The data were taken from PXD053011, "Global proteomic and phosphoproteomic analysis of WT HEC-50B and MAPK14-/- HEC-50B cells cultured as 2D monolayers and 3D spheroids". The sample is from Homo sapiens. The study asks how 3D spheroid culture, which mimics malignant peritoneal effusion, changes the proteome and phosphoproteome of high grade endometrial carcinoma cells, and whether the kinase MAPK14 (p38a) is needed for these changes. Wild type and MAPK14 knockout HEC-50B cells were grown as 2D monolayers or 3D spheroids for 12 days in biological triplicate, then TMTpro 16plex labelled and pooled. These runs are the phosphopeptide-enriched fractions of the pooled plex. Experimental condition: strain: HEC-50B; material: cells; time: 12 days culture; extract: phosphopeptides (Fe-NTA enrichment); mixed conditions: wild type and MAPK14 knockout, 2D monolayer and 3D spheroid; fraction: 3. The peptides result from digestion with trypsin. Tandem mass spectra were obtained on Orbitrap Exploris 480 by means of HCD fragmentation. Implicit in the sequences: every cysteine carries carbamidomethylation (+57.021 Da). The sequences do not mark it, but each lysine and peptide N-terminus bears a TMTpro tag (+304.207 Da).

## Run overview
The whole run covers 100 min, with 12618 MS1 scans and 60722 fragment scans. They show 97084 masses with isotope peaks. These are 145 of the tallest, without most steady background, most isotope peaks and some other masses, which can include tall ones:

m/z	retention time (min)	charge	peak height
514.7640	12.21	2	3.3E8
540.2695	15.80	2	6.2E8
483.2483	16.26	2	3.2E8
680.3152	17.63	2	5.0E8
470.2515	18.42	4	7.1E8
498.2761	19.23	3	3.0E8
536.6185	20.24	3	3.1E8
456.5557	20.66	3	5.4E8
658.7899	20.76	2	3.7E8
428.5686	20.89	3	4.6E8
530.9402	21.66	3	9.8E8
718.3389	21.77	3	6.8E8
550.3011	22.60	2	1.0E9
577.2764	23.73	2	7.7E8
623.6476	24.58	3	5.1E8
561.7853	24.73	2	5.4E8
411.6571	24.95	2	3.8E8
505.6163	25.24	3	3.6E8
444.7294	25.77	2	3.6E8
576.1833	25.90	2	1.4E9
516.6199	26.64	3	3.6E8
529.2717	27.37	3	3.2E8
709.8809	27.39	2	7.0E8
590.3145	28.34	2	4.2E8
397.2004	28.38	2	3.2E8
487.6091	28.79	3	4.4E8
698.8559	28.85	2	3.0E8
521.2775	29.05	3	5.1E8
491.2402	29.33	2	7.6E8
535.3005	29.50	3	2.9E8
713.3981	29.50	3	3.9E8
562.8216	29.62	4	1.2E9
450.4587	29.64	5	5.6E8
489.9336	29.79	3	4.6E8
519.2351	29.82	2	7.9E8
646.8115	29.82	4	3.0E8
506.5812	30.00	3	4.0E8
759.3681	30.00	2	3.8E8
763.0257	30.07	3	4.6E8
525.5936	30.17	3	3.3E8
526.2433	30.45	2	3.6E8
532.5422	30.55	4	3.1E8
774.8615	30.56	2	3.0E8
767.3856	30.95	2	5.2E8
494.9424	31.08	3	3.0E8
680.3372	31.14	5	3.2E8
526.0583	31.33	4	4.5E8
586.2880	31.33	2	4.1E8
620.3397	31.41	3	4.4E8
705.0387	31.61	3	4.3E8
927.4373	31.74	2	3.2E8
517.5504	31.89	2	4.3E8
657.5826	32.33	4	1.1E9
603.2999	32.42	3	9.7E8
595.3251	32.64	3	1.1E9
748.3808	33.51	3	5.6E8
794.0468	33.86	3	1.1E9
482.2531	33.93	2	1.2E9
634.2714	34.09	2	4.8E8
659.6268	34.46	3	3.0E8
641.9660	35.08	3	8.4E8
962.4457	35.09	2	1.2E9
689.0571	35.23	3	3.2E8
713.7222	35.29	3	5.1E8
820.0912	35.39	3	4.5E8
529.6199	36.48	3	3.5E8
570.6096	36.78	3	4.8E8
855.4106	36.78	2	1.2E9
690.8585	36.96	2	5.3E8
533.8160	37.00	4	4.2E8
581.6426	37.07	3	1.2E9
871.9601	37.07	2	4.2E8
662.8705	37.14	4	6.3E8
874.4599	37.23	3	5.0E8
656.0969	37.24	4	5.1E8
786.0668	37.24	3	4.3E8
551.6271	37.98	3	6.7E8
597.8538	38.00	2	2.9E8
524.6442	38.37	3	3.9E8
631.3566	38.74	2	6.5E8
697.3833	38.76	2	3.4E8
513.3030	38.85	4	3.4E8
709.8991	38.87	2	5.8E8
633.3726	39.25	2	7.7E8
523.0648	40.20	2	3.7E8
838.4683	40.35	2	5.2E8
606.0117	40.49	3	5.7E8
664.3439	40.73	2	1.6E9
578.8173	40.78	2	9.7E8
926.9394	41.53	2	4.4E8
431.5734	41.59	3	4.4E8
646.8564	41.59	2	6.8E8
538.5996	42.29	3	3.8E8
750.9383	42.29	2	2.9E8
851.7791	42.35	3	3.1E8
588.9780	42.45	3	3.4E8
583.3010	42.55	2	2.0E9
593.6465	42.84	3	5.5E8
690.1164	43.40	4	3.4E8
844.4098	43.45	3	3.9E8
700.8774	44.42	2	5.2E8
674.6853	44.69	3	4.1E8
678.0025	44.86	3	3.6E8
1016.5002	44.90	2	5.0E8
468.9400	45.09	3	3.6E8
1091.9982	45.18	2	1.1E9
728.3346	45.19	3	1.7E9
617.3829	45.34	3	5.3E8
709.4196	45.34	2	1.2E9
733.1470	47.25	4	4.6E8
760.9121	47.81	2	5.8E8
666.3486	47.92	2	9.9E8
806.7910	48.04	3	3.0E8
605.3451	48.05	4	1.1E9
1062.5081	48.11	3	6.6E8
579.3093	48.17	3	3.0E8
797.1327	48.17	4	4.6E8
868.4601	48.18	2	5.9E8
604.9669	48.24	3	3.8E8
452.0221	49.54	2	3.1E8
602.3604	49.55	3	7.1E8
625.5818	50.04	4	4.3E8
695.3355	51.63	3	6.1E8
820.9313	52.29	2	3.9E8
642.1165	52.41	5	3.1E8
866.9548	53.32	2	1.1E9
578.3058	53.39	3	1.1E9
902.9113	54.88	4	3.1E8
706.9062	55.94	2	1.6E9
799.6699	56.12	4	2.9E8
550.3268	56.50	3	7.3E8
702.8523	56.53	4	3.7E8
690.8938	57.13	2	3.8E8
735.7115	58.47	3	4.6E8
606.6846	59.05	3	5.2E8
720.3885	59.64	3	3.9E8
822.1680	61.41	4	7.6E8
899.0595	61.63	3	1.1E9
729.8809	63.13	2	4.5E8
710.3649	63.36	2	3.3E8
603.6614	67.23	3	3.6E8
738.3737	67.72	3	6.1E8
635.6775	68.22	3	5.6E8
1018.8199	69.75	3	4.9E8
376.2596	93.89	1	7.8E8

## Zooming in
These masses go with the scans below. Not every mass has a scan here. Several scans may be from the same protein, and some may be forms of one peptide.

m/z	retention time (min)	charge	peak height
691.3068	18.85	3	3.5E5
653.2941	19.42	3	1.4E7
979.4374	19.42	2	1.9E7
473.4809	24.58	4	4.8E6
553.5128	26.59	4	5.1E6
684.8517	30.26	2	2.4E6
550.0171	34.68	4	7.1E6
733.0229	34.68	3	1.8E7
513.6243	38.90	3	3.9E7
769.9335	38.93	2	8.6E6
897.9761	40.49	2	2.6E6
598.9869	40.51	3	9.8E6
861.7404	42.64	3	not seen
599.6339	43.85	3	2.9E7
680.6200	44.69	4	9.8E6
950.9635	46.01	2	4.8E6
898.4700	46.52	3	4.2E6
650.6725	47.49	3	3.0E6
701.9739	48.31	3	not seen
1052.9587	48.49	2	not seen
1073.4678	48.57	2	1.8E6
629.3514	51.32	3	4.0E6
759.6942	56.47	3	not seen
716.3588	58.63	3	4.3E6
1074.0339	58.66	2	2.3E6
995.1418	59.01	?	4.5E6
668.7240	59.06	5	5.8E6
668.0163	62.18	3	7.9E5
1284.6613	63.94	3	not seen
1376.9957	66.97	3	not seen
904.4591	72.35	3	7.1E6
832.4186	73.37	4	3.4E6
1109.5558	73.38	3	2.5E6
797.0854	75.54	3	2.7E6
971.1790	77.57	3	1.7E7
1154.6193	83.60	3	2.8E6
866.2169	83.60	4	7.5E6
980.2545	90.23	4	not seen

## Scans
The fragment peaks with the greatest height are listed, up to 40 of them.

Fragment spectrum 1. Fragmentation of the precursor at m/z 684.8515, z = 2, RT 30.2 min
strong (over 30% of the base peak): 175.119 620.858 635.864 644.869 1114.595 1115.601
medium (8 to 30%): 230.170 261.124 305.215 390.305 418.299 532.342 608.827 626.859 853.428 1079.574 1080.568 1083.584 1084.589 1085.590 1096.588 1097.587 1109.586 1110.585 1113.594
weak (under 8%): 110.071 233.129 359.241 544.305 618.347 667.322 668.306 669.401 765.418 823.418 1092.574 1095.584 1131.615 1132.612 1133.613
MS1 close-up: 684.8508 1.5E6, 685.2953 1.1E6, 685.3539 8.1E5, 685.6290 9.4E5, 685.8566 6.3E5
Interpreted peaks:
175.119 y1 +R
359.241 y3 +LA
418.299 b1 +I
532.342 b2 +N
669.401 b3 +H
853.428 y8-H3PO4
390.305 a1
635.864 parent-H3PO4^2
110.071 immonium H
305.215 tag ion
What it could be:
1) INHS[Phospho]SSLAR [40%]
2) INHSS[Phospho]SLAR [30%]
3) INHSSS[Phospho]LAR [30%]
Protein: Protein furry homolog-like (FRYL, O94915)

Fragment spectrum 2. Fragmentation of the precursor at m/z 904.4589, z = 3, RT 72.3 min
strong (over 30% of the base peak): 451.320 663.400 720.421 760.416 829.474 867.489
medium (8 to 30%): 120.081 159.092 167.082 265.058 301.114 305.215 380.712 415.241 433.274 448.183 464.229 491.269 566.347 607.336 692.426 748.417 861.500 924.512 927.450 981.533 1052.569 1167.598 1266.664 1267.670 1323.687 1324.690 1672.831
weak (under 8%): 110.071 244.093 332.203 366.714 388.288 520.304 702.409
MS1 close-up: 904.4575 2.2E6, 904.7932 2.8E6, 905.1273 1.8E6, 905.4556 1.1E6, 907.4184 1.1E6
Interpreted peaks:
451.320 y1 +K
566.347 y2 +D
663.400 y3 +P
332.203 y3^2
927.450 y5 +PS[Phospho]
464.229 y5^2
433.274 b1 +Q
520.304 b2 +S
607.336 b3 +S
720.421 b4 +I
867.489 b5 +F
924.512 b6 +G
981.533 b7 +G
1052.569 b8 +A
1167.598 b9 +D
1266.664 b10 +V
1323.687 b11 +G
366.714 y4-H3PO4^2
829.474 y5-H3PO4
415.241 y5-H3PO4^2
702.409 b4-H2O
692.426 a4
244.093 internal GAD
265.058 internal PS[Phospho]
301.114 internal GGAD
120.081 immonium F
305.215 tag ion
1267.670 b10 M+1
1324.690 b11 M+1
What it could be:
1) QSSIFGGADVGFSGGIPS[Phospho]PDK [99%]
Protein: UV radiation resistance-associated gene protein (UVRAG, Q9P2Y5)

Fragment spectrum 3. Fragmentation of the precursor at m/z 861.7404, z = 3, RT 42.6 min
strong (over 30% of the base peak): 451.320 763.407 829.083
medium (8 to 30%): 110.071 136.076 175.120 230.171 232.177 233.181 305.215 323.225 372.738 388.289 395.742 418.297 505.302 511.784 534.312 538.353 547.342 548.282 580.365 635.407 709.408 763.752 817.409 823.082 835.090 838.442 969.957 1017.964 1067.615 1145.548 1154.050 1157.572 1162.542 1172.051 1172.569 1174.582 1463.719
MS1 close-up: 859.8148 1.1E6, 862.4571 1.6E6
Interpreted peaks:
451.320 y1 +K
580.365 y2 +E
709.408 y3 +E
838.442 y4 +E
1145.548 y7 +GSY
418.297 b1 +L
547.342 b2 +E
395.742 b4^2 +SR
969.957 y15-H3PO4^2
511.784 b6-H3PO4^2
1017.964 b16-H3PO4^2
829.083 parent-H3PO4^3
136.076 immonium Y
305.215 tag ion
What it could be:
1) LESRYS[Phospho]SSSGGSYEEEK [80%]
Protein: Protein furry homolog-like (FRYL, O94915), if the peptide is right

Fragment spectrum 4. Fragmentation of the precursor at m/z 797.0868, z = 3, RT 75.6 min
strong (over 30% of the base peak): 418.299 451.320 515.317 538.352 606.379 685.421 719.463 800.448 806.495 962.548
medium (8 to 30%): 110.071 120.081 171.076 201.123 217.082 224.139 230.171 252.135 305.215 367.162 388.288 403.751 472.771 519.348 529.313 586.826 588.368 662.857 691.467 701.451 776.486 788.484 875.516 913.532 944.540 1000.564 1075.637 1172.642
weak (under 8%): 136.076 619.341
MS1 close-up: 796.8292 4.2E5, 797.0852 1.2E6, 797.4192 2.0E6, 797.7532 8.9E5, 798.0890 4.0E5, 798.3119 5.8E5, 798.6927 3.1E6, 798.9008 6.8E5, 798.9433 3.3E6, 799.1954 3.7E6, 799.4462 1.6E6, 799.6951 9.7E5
Interpreted peaks:
451.320 y1 +K
538.352 y2 +S
685.421 y3 +F
800.448 y4 +D
913.532 y5 +L
1000.564 y6 +S
418.299 b1 +I
519.348 b2 +T
606.379 b3 +S
719.463 b4 +L
806.495 b5 +S
588.368 b3-H2O
701.451 b4-H2O
788.484 b5-H2O
875.516 b6-H2O
962.548 b7-H3PO4
1075.637 b8-H3PO4
691.467 a4
201.123 internal SL
217.082 internal DT
120.081 immonium F
305.215 tag ion
What it could be:
1) ITSLSSS[Phospho]LDTSLDFSK [70%]
2) ITSLSS[Phospho]SLDTSLDFSK [25%]
Protein: UV radiation resistance-associated gene protein (UVRAG, Q9P2Y5)

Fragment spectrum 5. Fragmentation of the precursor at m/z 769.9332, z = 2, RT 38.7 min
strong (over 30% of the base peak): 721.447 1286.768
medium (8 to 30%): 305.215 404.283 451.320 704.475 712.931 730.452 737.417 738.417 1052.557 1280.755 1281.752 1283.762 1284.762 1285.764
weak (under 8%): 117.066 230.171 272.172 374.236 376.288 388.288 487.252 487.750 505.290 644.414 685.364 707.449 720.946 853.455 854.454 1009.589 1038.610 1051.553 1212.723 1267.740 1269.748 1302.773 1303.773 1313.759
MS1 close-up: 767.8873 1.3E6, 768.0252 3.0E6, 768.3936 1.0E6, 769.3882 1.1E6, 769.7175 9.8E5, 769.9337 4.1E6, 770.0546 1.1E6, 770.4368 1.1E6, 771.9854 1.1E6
Interpreted peaks:
451.320 y1 +K
704.475 y3 +PR
404.283 b1 +V
853.455 y4-H2O
854.454 y4-NH3
737.417 b4-H3PO4
376.288 a1
720.946 parent-H3PO4^2
305.215 tag ion
What it could be:
1) VTYS[Phospho]PRK [85%]
Protein: Ubiquitin carboxyl-terminal hydrolase 47 (USP47, Q96K76)

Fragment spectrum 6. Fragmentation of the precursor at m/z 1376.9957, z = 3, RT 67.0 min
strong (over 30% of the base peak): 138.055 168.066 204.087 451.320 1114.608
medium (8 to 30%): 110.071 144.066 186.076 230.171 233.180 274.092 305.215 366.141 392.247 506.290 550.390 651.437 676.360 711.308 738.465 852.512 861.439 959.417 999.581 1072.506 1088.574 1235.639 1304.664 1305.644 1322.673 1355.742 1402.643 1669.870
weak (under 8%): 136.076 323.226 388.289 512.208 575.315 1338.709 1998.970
Interpreted peaks:
451.320 y1 +K
550.390 y2 +V
651.437 y3 +T
738.465 y4 +S
852.512 y5 +N
999.581 y6 +F
1114.608 y7 +D
1355.742 y9 +QL
1669.870 y12 +GEQ
392.247 b1 +S
506.290 b2 +N
959.417 b6
1072.506 b7 +I
575.315 b3-H3PO4
676.360 b4-H3PO4
861.439 b6-H3PO4
1088.574 b8-H3PO4
1235.639 b9-H3PO4
1322.673 b10-H3PO4
1402.643 b10-H2O
512.208 internal PGDNQ
305.215 tag ion
What it could be:
1) SNS[Phospho]TGQINFSPGDNQAQSEIGEQQLDFNSTVK [85%]
2) SNST[Phospho]GQINFSPGDNQAQSEIGEQQLDFNSTVK [15%]
Protein: DNA-binding protein RFX7 (RFX7, Q2KHR2)

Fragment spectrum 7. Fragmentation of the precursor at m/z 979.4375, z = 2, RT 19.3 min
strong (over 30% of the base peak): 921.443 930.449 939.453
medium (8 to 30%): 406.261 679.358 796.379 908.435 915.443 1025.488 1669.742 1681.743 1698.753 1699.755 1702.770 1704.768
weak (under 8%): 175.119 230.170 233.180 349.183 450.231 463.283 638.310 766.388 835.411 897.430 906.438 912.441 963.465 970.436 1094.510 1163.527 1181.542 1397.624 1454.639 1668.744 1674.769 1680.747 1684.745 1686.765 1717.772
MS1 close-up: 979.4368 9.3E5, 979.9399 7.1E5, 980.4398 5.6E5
Interpreted peaks:
175.119 y1 +R
349.183 y3 +SS
450.231 y4 +T
638.310 y6 +ST
796.379 y8 +GT
897.430 y9 +T
1025.488 y10 +Q
406.261 b1 +T
463.283 b2 +G
679.358 b4 +SE
766.388 b5 +S
1094.510 y11-H3PO4
1181.542 y12-H3PO4
1397.624 y14-H3PO4
1454.639 y15-H3PO4
835.411 b6-H3PO4
963.465 b7-H3PO4
930.449 parent-H3PO4^2
970.436 parent-H2O^2
What it could be:
1) TGSESS[Phospho]QTGTSTTSSR [98%]
Protein: Eukaryotic translation initiation factor 4B (EIF4B, P23588)

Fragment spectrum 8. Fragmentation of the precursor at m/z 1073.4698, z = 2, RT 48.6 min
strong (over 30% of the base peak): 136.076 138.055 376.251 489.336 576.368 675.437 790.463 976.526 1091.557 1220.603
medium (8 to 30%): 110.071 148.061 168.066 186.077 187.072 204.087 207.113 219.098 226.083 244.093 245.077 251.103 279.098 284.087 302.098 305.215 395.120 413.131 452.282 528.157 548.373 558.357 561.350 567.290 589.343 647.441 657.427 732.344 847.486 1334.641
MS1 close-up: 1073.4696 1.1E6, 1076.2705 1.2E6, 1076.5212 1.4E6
Interpreted peaks:
148.061 y1 +E
219.098 y2 +A
376.251 b1 +A
489.336 b2 +L
576.368 b3 +S
675.437 b4 +V
790.463 b5 +D
847.486 b6 +G
976.526 b7 +E
1091.557 b8 +D
1220.603 b9 +E
1334.641 b10 +N
558.357 b3-H2O
657.427 b4-H2O
548.373 a3
647.441 a4
187.072 internal GE
226.083 internal EN-H2O
244.093 internal EN
245.077 internal ED
251.103 internal DY-CO
279.098 internal DY
284.087 internal DGE-H2O
302.098 internal DGE
136.076 immonium Y
305.215 tag ion
What it could be:
1) ALSVDGEDENEGEDYAE [99%]
Protein: Eukaryotic translation initiation factor 4B (EIF4B, P23588)

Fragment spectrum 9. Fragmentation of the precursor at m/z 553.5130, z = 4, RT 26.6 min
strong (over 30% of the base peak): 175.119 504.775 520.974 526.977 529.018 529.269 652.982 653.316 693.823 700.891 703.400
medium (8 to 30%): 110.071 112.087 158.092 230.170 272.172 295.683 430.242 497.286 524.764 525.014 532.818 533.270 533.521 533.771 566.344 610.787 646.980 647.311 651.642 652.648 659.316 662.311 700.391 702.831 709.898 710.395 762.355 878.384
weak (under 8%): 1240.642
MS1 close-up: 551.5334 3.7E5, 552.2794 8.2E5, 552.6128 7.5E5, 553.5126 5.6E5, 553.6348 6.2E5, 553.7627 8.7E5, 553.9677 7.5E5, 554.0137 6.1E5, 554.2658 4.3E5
Interpreted peaks:
175.119 y1 +R
533.270 y4 +TQE
662.311 y5 +E
878.384 y7 +SE
610.787 y9^2 +WR
295.683 b2^2 +ER
158.092 y1-NH3
693.823 y11-H3PO4^2
762.355 y12-H3PO4^2
710.395 b3-NH3
529.018 parent-H3PO4^4
110.071 immonium H
112.087 immonium R-NH3
529.269 parent-H3PO4^4 M+1
What it could be:
1) ERHPS[Phospho]WRSEETQER [98%]
Protein: Eukaryotic translation initiation factor 4B (EIF4B, P23588)

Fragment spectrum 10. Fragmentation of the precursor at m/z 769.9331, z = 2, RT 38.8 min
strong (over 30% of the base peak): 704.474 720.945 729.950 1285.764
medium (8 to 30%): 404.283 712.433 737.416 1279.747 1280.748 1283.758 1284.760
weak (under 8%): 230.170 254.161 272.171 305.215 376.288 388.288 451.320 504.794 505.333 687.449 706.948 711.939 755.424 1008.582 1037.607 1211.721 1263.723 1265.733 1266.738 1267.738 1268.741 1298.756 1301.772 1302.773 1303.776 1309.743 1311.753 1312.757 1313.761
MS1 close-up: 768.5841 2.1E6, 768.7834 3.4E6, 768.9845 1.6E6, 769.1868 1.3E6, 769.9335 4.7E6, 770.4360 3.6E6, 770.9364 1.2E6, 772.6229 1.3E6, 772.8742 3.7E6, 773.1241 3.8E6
Same precursor as scan 5 and at about the same time. Shared peaks include scan 5's b1, y1 and y3.
Interpreted peaks:
451.320 y1 +K
704.474 y3 +PR
404.283 b1 +V
505.333 b2 +T
687.449 y3-NH3
1037.607 y6-H3PO4
737.416 b4-H3PO4
376.288 a1
720.945 parent-H3PO4^2
254.161 internal PR
305.215 tag ion
What it could be:
1) VTYS[Phospho]PRK [95%]
Protein: Ubiquitin carboxyl-terminal hydrolase 47 (USP47, Q96K76)

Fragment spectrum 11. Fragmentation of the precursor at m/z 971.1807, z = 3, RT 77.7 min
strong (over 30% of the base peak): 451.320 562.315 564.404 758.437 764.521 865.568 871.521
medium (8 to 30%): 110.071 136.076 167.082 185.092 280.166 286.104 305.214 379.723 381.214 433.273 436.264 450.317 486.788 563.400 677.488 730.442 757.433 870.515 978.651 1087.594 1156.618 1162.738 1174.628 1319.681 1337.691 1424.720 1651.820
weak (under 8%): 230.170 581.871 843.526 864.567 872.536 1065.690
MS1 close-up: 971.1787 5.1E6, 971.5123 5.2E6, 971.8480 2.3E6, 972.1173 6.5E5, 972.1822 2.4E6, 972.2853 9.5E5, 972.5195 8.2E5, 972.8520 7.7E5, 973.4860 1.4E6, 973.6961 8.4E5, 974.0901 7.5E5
Interpreted peaks:
451.320 y1 +K
564.404 y2 +I
677.488 y3 +L
764.521 y4 +S
865.568 y5 +T
978.651 y6 +I
1065.690 y7 +S
1162.738 y8 +P
581.871 y8^2
433.273 b1 +Q
562.315 b2 +E
758.437 b4 +PV
871.521 b5 +I
1087.594 b7 +TD
1174.628 b8 +S
1337.691 b9 +Y
1424.720 b10 +S
1156.618 b8-H2O
1319.681 b9-H2O
1651.820 b13-H3PO4
730.442 a4
843.526 a5
167.082 internal PS-H2O
185.092 internal PS
136.076 immonium Y
305.214 tag ion
What it could be:
1) QEPVITDSYSGST[Phospho]PSITSLIK [55%]
2) QEPVITDSYSGS[Phospho]TPSITSLIK [40%]
Protein: DmX-like protein 1 (DMXL1, Q9Y485)

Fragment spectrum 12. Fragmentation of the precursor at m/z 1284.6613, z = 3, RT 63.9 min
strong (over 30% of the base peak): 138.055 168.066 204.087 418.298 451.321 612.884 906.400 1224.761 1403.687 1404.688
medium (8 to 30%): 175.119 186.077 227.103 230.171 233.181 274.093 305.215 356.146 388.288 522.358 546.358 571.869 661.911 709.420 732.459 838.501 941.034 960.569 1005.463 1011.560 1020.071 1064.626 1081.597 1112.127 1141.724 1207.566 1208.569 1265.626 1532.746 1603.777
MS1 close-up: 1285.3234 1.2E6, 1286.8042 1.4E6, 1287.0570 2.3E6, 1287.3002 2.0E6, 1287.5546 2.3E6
Interpreted peaks:
175.119 y1 +R
906.400 y8
1005.463 y9 +V
1207.566 y11 +TT
1403.687 y13 +PV
418.298 b1 +L
546.358 b2 +Q
709.420 b3 +Y
1141.724 b4 +K
1224.761 b5-H3PO4
612.884 b5-H3PO4^2
305.215 tag ion
1208.569 y11 M+1
1404.688 y13 M+1
What it could be:
1) LQYKT[Phospho]PPPSYNSALAQPVTTVPSMGETER selected as M+1 [90%]
Protein: UV radiation resistance-associated gene protein (UVRAG, Q9P2Y5)

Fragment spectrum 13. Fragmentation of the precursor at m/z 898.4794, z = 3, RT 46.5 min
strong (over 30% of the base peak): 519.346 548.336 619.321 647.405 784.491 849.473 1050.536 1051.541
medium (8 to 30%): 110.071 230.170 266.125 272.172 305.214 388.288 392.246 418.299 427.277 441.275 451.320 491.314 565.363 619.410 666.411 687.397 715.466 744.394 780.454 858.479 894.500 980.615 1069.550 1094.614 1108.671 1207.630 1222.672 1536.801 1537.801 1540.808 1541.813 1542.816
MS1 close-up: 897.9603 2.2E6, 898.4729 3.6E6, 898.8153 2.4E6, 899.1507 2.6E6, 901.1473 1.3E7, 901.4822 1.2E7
Interpreted peaks:
451.320 y1 +K
565.363 y2 +N
666.411 y3 +T
780.454 y4 +N
894.500 y5 +N
1094.614 y7 +TV
1222.672 y9 +GA
744.394 y11^2 +HQ
418.299 b1 +L
519.346 b2 +T
715.466 b4 +PV
548.336 y2-NH3
784.491 b5-H3PO4
980.615 b7-H3PO4
1108.671 b8-H3PO4
687.397 b10-H3PO4^2
110.071 immonium H
305.214 tag ion
What it could be:
1) LTPVS[Phospho]PVQHQGATVNNTNK [99%]
Protein: DNA-binding protein RFX7 (RFX7, Q2KHR2)

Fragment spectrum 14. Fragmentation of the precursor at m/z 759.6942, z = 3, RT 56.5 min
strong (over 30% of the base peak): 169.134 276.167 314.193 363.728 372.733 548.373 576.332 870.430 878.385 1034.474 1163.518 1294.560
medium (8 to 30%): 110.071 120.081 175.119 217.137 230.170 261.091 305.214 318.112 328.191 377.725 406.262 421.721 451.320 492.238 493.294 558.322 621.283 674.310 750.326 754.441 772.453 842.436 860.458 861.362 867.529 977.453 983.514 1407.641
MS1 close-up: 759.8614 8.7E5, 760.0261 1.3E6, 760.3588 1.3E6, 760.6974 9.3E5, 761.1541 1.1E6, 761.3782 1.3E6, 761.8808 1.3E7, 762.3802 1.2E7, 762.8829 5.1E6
Interpreted peaks:
175.119 y1 +R
276.167 y2 +T
492.238 y4 +TD
621.283 y5 +E
750.326 y6 +E
878.385 y7 +Q
977.453 y8 +V
1034.474 y9 +G
1163.518 y10 +E
1294.560 y11 +M
1407.641 y12 +I
406.262 b1 +T
493.294 b2 +S
674.310 b3 +T[Phospho]
870.430 b5 +PV
983.514 b6 +I
861.362 y7-NH3
576.332 b3-H3PO4
772.453 b5-H3PO4
842.436 a5
261.091 internal ME
318.112 internal MEG
305.214 tag ion
What it could be:
1) TST[Phospho]PVIMEGVQEETDTR [95%]
Protein: Biorientation of chromosomes in cell division protein 1-like 1 (BOD1L1, Q8NFC6)

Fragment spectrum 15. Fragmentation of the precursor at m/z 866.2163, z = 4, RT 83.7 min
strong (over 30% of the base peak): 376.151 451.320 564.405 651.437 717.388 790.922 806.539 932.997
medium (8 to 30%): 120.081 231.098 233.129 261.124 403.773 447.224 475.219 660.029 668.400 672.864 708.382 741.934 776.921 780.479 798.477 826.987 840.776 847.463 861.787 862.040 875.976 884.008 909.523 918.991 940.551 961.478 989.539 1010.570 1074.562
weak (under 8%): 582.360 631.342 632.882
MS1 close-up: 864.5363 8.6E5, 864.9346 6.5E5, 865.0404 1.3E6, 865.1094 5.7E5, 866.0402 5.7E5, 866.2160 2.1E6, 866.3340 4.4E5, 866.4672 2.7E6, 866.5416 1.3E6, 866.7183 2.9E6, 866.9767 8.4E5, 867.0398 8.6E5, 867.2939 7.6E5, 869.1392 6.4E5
Interpreted peaks:
451.320 y1 +K
564.405 y2 +I
651.437 y3 +S
780.479 y4 +E
909.523 y5 +E
1010.570 y6 +T
631.342 b5^2
717.388 b7^2 +TA
790.922 b8^2 +F
847.463 b9^2 +L
875.976 b10^2 +G
932.997 b11^2 +N
989.539 b12^2 +L
806.539 b2-H3PO4
403.773 b2-H3PO4^2
582.360 b5-H3PO4^2
632.882 b6-H3PO4^2
672.864 b6-H2O^2
668.400 b7-H3PO4^2
708.382 b7-H2O^2
741.934 b8-H3PO4^2
798.477 b9-H3PO4^2
826.987 b10-H3PO4^2
884.008 b11-H3PO4^2
940.551 b12-H3PO4^2
231.098 internal TE
233.129 internal PY-CO
261.124 internal PY
376.151 internal PYD
475.219 internal PYDV
120.081 immonium F
What it could be:
1) KS[Phospho]PPYTAFLGNLPYDVTEESIK [99%]
Protein: Eukaryotic translation initiation factor 4B (EIF4B, P23588)

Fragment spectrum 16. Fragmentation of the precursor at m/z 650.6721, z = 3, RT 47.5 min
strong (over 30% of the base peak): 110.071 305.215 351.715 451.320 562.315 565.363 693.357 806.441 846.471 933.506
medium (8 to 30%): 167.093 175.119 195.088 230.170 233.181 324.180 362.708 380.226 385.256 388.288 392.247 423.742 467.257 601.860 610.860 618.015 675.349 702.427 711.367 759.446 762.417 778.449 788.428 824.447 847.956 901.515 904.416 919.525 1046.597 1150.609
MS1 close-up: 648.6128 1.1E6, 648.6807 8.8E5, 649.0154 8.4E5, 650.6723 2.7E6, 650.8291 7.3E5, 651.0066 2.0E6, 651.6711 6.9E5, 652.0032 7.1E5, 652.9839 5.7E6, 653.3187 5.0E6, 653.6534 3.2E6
Interpreted peaks:
451.320 y1 +K
565.363 y2 +N
702.427 y3 +H
351.715 y3^2
759.446 y4 +G
380.226 y4^2
846.471 y5 +S
423.742 y5^2
933.506 y6 +S
467.257 y6^2
1046.597 y7 +I
392.247 b1 +S
904.416 b5
562.315 b3-H3PO4
693.357 b4-H3PO4
806.441 b5-H3PO4
919.525 b6-H3PO4
1150.609 b9-H3PO4
618.015 parent-H3PO4^3
167.093 internal GH-CO
195.088 internal GH
110.071 immonium H
305.215 tag ion
What it could be:
1) STS[Phospho]MLISSGHNK [80%]
2) ST[Phospho]SMLISSGHNK [20%]
Protein: DmX-like protein 1 (DMXL1, Q9Y485)

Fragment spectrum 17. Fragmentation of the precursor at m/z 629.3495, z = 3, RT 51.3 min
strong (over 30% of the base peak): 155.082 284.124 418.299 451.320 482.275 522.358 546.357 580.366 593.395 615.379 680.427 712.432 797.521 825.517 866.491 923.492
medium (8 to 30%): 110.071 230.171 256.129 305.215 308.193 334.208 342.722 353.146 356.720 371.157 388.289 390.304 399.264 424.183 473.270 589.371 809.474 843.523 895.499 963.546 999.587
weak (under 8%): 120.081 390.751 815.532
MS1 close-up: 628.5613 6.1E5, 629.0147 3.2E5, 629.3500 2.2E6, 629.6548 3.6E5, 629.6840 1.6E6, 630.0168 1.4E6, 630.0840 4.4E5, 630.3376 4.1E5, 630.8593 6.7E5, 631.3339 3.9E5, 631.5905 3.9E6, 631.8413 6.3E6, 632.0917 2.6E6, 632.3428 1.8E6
Interpreted peaks:
451.320 y1 +K
522.358 y2 +A
593.395 y3 +A
680.427 y4 +S
809.474 y5 +E
866.491 y6 +G
963.546 y7 +P
482.275 y7^2
418.299 b1 +L
546.357 b2 +Q
923.492 b5 +S[Phospho]PL
473.270 y7-H2O^2
615.379 b3-H3PO4
712.432 b4-H3PO4
825.517 b5-H3PO4
390.304 a1
895.499 a5
155.082 internal PG
284.124 internal PGE
371.157 internal PGES
305.215 tag ion
What it could be:
1) LQS[Phospho]PLPGESAAK [99%]
Protein: DNA-binding protein RFX7 (RFX7, Q2KHR2)

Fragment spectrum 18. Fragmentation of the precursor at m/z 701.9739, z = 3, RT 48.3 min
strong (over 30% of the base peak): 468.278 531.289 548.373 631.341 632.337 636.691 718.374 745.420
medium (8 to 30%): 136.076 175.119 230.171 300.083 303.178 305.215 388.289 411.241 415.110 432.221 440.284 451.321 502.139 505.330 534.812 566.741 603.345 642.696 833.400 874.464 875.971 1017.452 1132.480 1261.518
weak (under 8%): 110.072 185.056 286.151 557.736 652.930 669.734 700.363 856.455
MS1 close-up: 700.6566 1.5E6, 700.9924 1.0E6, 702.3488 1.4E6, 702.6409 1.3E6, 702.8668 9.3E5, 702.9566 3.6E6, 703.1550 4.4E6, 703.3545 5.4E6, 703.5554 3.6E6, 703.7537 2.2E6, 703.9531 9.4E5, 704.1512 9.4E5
Interpreted peaks:
175.119 y1 +R
303.178 y2 +Q
432.221 y3 +E
531.289 y4 +V
632.337 y5 +T
745.420 y6 +L
874.464 y7 +E
468.278 b1 +Y
631.341 b2 +Y
718.374 b3 +S
833.400 b4 +D
286.151 y2-NH3
856.455 y7-H2O
700.363 b3-H2O
1017.452 b6-H3PO4
1132.480 b7-H3PO4
1261.518 b8-H3PO4
440.284 a1
603.345 a2
136.076 immonium Y
305.215 tag ion
What it could be:
1) YYSDS[Phospho]DDELTVEQR [99%]
Protein: Biorientation of chromosomes in cell division protein 1-like 1 (BOD1L1, Q8NFC6)

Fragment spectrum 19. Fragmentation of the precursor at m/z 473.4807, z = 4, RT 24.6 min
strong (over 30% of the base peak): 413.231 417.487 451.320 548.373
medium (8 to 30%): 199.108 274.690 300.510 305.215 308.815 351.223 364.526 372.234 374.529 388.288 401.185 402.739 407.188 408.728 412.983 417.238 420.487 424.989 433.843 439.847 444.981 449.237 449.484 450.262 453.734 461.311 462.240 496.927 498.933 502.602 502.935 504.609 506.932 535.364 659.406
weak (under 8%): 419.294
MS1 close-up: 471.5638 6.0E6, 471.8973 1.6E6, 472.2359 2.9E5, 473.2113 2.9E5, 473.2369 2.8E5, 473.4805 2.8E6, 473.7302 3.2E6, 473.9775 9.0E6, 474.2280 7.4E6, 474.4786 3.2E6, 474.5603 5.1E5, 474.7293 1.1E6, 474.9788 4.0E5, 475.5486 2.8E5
Interpreted peaks:
451.320 y1 +K
461.311 b1 +R
305.215 tag ion
What it could be:
1) RGS[Phospho]LS[Phospho]QEM[Oxidation]AK [45%]
Protein: Biorientation of chromosomes in cell division protein 1-like 1 (BOD1L1, Q8NFC6), if the peptide is right

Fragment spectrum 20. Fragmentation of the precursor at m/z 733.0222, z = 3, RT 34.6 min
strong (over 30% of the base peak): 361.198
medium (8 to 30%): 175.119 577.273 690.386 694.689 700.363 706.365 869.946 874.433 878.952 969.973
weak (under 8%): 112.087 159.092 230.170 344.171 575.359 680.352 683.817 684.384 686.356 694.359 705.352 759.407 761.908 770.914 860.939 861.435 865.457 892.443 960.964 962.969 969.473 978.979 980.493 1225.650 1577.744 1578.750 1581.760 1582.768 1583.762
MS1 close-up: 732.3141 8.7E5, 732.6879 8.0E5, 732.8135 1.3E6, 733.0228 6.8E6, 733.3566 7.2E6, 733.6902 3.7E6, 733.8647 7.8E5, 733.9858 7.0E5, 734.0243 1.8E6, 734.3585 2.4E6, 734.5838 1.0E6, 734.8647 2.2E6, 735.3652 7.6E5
Interpreted peaks:
175.119 y1 +R
361.198 y2 +W
577.273 y4 +TD
1225.650 y7 +KTD
575.359 b2 +NR
690.386 b3 +D
344.171 y2-NH3
705.352 y9-H3PO4^2
759.407 b4-H3PO4
874.433 b5-H3PO4
761.908 b8-H3PO4^2
869.946 b10-H3PO4^2
700.363 parent-H3PO4^3
112.087 immonium R-NH3
159.092 immonium W
What it could be:
1) NRDS[Phospho]DKTDTDWR [95%]
Protein: Eukaryotic translation initiation factor 4B (EIF4B, P23588)

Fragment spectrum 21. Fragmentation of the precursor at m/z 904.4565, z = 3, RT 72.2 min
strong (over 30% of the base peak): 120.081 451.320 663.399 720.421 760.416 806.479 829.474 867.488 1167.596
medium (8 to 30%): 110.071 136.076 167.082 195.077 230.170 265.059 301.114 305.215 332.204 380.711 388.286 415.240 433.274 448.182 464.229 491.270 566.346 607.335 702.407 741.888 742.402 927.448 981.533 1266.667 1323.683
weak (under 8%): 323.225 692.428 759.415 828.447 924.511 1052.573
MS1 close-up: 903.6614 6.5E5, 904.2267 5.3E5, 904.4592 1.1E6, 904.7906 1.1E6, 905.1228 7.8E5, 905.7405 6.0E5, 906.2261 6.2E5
The same precursor as scan 2 and at about the same time. Recurring here: scan 2's b10, b11, y1, y2, y3, y3^2, y5 and y5^2.
Interpreted peaks:
451.320 y1 +K
566.346 y2 +D
663.399 y3 +P
332.204 y3^2
927.448 y5 +PS[Phospho]
464.229 y5^2
433.274 b1 +Q
607.335 b3 +SS
720.421 b4 +I
867.488 b5 +F
924.511 b6 +G
981.533 b7 +G
1052.573 b8 +A
1167.596 b9 +D
1266.667 b10 +V
1323.683 b11 +G
829.474 y5-H3PO4
415.240 y5-H3PO4^2
702.407 b4-H2O
692.428 a4
265.059 internal PS[Phospho]
301.114 internal GGAD
120.081 immonium F
305.215 tag ion
What it could be:
1) QSSIFGGADVGFSGGIPS[Phospho]PDK [99%]
Protein: UV radiation resistance-associated gene protein (UVRAG, Q9P2Y5)

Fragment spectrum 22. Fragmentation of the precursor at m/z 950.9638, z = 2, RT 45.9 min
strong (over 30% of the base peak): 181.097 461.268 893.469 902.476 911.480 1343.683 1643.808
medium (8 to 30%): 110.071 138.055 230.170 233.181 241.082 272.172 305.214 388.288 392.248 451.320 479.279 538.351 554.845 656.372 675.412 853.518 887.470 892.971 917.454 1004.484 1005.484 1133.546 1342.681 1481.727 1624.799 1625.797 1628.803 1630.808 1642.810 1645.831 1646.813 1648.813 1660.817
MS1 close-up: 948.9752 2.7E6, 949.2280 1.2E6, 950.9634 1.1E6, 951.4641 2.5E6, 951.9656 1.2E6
Interpreted peaks:
272.172 y2 +PR
656.372 y6
917.454 y8 +CT
1004.484 y9 +S
1342.681 y12 +PLQ
392.248 b1 +S
461.268 b2-H3PO4
305.214 tag ion
What it could be:
1) SS[Phospho]PLQSCTPSLSPR [98%]
Protein: Adrenocortical dysplasia protein homolog (ACD, Q96AP0)

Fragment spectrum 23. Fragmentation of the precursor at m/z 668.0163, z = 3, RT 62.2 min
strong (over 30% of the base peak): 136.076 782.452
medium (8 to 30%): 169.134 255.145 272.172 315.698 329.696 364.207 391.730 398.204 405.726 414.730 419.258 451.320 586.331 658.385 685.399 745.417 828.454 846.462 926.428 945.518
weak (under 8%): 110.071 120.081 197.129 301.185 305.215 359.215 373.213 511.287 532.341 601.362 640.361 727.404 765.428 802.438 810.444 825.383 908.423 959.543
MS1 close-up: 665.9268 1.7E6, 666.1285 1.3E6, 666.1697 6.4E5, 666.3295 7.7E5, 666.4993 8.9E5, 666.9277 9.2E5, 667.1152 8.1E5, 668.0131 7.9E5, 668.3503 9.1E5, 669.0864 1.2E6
Interpreted peaks:
272.172 y2 +PR
586.331 y5 +SNI
685.399 y6 +V
782.452 y7 +P
391.730 y7^2
945.518 y8 +Y
419.258 b1 +N
532.341 b2 +L
255.145 y2-NH3
765.428 y7-NH3
601.362 b3-H3PO4
658.385 b4-H3PO4
745.417 b5-H3PO4
825.383 b5-H2O
846.462 b6-H3PO4
926.428 b6-H2O
959.543 b7-H3PO4
169.134 internal PV-CO
197.129 internal PV
398.204 internal PVSN
511.287 internal PVSNI
136.076 immonium Y
305.215 tag ion
What it could be:
1) NLS[Phospho]GSTLYPVSNIPR [99%]
Protein: DNA-binding protein RFX7 (RFX7, Q2KHR2)

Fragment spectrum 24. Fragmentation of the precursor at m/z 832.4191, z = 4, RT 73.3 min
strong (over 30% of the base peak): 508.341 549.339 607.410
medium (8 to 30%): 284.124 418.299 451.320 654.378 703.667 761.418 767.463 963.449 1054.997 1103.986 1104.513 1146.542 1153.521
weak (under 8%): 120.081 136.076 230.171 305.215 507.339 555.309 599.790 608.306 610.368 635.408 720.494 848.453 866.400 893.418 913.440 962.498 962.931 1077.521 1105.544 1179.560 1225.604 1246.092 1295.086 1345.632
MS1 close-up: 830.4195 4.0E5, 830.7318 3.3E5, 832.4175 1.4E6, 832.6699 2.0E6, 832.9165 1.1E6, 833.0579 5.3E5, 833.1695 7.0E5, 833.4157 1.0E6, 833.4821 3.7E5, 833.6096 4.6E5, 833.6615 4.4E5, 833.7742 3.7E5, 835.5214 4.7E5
Interpreted peaks:
451.320 y1 +K
508.341 y2 +G
607.410 y3 +V
720.494 y4 +L
418.299 b1 +I
549.339 b2 +M
761.418 b4 +PD
848.453 b5 +S
962.498 b6 +N
1077.521 b7 +D
1103.986 b17^2
1153.521 b18^2 +V
1146.542 b8-H3PO4
913.440 b14-H3PO4^2
1054.997 b17-H3PO4^2
1295.086 b21-H2O^2
284.124 internal EPG
305.215 tag ion
What it could be:
1) IMPDSNDS[Phospho]PPAEREPGEVVDSLVGK [99%]
Protein: Spindlin-1 (SPIN1, Q9Y657)

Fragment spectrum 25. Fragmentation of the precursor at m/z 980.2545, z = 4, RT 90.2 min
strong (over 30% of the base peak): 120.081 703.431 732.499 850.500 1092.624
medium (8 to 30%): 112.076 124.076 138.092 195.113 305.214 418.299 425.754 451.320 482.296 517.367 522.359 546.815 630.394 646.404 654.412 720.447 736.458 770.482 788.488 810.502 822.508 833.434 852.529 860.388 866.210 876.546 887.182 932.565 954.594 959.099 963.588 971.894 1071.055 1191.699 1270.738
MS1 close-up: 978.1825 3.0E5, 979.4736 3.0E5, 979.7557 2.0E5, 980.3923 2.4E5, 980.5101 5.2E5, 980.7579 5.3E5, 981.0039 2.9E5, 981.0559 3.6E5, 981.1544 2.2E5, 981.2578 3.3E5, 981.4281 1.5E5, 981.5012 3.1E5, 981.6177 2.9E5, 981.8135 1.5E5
Interpreted peaks:
451.320 y1 +K
522.359 y2 +A
732.499 y4 +PL
418.299 b1 +L
517.367 b2 +V
703.431 b4 +GE
850.500 b5 +F
963.588 b6 +L
1092.624 b7 +E
1191.699 b8 +V
932.565 y6-H3PO4
1270.738 y9-H3PO4
1071.055 y16-H3PO4^2
822.508 a5
120.081 immonium F
305.214 tag ion
What it could be:
1) LVGEFLEVTCINPTFICDHPQIMS[Phospho]PLAK [90%]
Protein: Lysine--tRNA ligase (KARS1, Q15046)

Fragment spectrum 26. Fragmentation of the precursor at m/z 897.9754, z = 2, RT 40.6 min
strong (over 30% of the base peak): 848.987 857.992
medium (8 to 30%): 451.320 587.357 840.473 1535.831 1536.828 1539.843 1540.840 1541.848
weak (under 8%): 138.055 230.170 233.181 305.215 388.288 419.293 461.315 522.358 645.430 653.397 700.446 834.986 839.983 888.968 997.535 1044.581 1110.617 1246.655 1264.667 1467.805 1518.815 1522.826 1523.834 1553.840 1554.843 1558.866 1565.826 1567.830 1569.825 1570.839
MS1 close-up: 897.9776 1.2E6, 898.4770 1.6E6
Interpreted peaks:
451.320 y1 +K
522.358 y2 +A
653.397 y3 +M
997.535 y6 +SQE
1110.617 y7 +L
461.315 b1 +R
587.357 b3-H3PO4
700.446 b4-H3PO4
1044.581 b7-H3PO4
1246.655 b9-H3PO4
848.987 parent-H3PO4^2
888.968 parent-H2O^2
305.215 tag ion
What it could be:
1) RGS[Phospho]LSQEMAK [99%]
Protein: Biorientation of chromosomes in cell division protein 1-like 1 (BOD1L1, Q8NFC6)

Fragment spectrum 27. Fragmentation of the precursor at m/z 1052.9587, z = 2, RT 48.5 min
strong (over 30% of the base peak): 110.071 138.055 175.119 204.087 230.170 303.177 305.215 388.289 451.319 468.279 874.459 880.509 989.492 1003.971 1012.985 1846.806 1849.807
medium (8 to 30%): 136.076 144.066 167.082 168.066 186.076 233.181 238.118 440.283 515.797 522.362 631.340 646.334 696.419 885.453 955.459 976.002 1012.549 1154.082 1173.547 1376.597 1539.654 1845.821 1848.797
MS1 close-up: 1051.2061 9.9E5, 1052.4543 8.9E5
Interpreted peaks:
175.119 y1 +R
303.177 y2 +Q
874.459 y7
989.492 y8 +D
468.279 b1 +Y
631.340 b2 +Y
1173.547 y10-H3PO4
440.283 a1
136.076 immonium Y
305.215 tag ion
What it could be:
1) YYSDS[Phospho]DDELTVEQR selected as M+1 [70%]
2) YYS[Phospho]DSDDELTVEQR selected as M+1 [15%]
Protein: Biorientation of chromosomes in cell division protein 1-like 1 (BOD1L1, Q8NFC6)

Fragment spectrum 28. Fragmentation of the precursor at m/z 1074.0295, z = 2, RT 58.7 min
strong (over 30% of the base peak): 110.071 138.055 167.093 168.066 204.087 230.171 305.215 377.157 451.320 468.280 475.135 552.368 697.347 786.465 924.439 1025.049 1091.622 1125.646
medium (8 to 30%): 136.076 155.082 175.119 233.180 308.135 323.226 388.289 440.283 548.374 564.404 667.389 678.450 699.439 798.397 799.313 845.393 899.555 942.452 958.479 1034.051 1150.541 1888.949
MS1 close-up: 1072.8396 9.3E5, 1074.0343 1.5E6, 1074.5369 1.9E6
Interpreted peaks:
451.320 y1 +K
552.368 y2 +T
699.439 y3 +F
786.465 y4 +S
899.555 y5 +I
1125.646 y7 +PE
468.280 b1 +Y
697.347 b4 +GGD
798.397 b5 +T
924.439 b7-H3PO4
1150.541 b9-H3PO4
440.283 a1
1025.049 parent-H3PO4^2
136.076 immonium Y
305.215 tag ion
What it could be:
1) YGGDTGS[Phospho]PEISFTK [99%]
Protein: Protein furry homolog-like (FRYL, O94915)

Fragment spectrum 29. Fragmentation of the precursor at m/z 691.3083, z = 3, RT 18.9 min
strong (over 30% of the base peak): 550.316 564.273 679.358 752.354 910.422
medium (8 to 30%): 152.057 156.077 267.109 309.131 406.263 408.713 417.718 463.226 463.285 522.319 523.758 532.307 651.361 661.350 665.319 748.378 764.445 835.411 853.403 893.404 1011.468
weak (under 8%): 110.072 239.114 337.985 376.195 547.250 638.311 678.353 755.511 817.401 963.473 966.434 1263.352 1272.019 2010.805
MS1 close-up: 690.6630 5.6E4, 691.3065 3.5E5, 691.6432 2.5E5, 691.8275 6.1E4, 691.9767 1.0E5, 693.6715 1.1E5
Compared with scan 7, this peptide measures about 114.04 Da heavier. Recurring here: that scan's b1, b2 and b4. Moved by the same mass: scan 7's y3 to 463.226 (y4 here), y4 to 564.273 (y5 here), y6 to 752.354 (y7 here), y8 to 910.422 (y9 here), y9 to 1011.468 (y10 here).
Interpreted peaks:
376.195 y3 +SRN
463.226 y4 +S
564.273 y5 +T
665.319 y6 +T
752.354 y7 +S
853.403 y8 +T
910.422 y9 +G
1011.468 y10 +T
406.263 b1 +T
463.285 b2 +G
550.316 b3 +S
679.358 b4 +E
547.250 y5-NH3
893.404 y9-NH3
532.307 b3-H2O
661.350 b4-H2O
748.378 b5-H3PO4
835.411 b6-H3PO4
963.473 b7-H3PO4
522.319 a3
651.361 a4
What it could be:
1) TGSES[Phospho]SQTGTSTTSSRN [55%]
2) TGSESS[Phospho]QTGTSTTSSRN [40%]
Protein: Eukaryotic translation initiation factor 4B (EIF4B, P23588)

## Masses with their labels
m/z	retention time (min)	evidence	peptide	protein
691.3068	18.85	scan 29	TGSES[Phospho]SQTGTSTTSSRN (site uncertain)	EIF4B
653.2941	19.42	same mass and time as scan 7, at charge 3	TGSESS[Phospho]QTGTSTTSSR	EIF4B
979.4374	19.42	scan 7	TGSESS[Phospho]QTGTSTTSSR	EIF4B
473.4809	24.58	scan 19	RGS[Phospho]LS[Phospho]QEM[Oxidation]AK (only a guess)	BOD1L1, if the peptide is right
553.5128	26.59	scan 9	ERHPS[Phospho]WRSEETQER	EIF4B
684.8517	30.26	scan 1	INHS[Phospho]SSLAR (site uncertain)	FRYL
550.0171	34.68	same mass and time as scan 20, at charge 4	NRDS[Phospho]DKTDTDWR	EIF4B
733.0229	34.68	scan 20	NRDS[Phospho]DKTDTDWR	EIF4B
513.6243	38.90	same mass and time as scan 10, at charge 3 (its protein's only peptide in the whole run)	VTYS[Phospho]PRK	USP47 (rests on one peptide)
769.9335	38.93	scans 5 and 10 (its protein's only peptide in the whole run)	VTYS[Phospho]PRK	USP47 (rests on one peptide)
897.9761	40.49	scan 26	RGS[Phospho]LSQEMAK	BOD1L1
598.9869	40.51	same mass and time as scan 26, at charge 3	RGS[Phospho]LSQEMAK	BOD1L1
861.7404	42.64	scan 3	LESRYS[Phospho]SSSGGSYEEEK (uncertain)	FRYL, if the peptide is right
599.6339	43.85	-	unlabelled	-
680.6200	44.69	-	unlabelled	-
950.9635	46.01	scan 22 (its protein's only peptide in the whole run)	SS[Phospho]PLQSCTPSLSPR	ACD (rests on one peptide)
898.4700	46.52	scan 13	LTPVS[Phospho]PVQHQGATVNNTNK	RFX7
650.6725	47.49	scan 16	STS[Phospho]MLISSGHNK (site uncertain)	DMXL1
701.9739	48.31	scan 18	YYSDS[Phospho]DDELTVEQR	BOD1L1
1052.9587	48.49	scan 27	YYSDS[Phospho]DDELTVEQR selected as M+1 (site uncertain)	BOD1L1
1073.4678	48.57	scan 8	ALSVDGEDENEGEDYAE	EIF4B
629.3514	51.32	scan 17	LQS[Phospho]PLPGESAAK	RFX7
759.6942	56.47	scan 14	TST[Phospho]PVIMEGVQEETDTR	BOD1L1
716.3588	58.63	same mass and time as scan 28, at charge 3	YGGDTGS[Phospho]PEISFTK	FRYL
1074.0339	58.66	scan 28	YGGDTGS[Phospho]PEISFTK	FRYL
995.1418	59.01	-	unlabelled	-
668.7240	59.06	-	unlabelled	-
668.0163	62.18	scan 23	NLS[Phospho]GSTLYPVSNIPR	RFX7
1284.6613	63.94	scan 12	LQYKT[Phospho]PPPSYNSALAQPVTTVPSMGETER selected as M+1	UVRAG
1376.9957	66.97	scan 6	SNS[Phospho]TGQINFSPGDNQAQSEIGEQQLDFNSTVK (site uncertain)	RFX7
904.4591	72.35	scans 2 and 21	QSSIFGGADVGFSGGIPS[Phospho]PDK	UVRAG
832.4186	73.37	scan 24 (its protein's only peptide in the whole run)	IMPDSNDS[Phospho]PPAEREPGEVVDSLVGK	SPIN1 (rests on one peptide)
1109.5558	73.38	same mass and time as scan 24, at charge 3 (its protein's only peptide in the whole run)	IMPDSNDS[Phospho]PPAEREPGEVVDSLVGK	SPIN1 (rests on one peptide)
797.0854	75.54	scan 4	ITSLSSS[Phospho]LDTSLDFSK (site uncertain)	UVRAG
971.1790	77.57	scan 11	QEPVITDSYSGST[Phospho]PSITSLIK (site uncertain)	DMXL1
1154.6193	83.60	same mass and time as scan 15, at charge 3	KS[Phospho]PPYTAFLGNLPYDVTEESIK	EIF4B
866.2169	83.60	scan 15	KS[Phospho]PPYTAFLGNLPYDVTEESIK	EIF4B
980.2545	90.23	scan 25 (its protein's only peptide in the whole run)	LVGEFLEVTCINPTFICDHPQIMS[Phospho]PLAK	KARS1 (rests on one peptide)

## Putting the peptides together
- Scans 1 and 28: 2 peptides of Protein furry homolog-like (FRYL, O94915). These scans cover residues 1967-1975 and 2266-2279 of its 3013 residues. Scan 3 may belong here too.
- Scans 2, 4, 12 and 21: 3 peptides of UV radiation resistance-associated gene protein (UVRAG, Q9P2Y5). These scans cover residues 481-501, 514-542 and 544-559 of its 699 residues.
- Scans 6, 13, 17 and 23: 4 peptides of DNA-binding protein RFX7 (RFX7, Q2KHR2). These scans cover residues 320-331, 1121-1139, 1176-1190 and 1320-1351 of its 1460 residues.
- Scans 7, 8, 9, 15, 20 and 29: 6 peptides of Eukaryotic translation initiation factor 4B (EIF4B, P23588). These scans cover residues 92-113, 189-200, 402-415, 420-436 and 595-611 of its 611 residues.
- Scans 11 and 16: 2 peptides of DmX-like protein 1 (DMXL1, Q9Y485). These scans cover residues 572-583 and 1247-1267 of its 3027 residues.
- Scans 14, 18, 26 and 27: 3 peptides of Biorientation of chromosomes in cell division protein 1-like 1 (BOD1L1, Q8NFC6). These scans cover residues 480-493, 658-674 and 1075-1084 of its 3051 residues. Scan 19 may belong here too.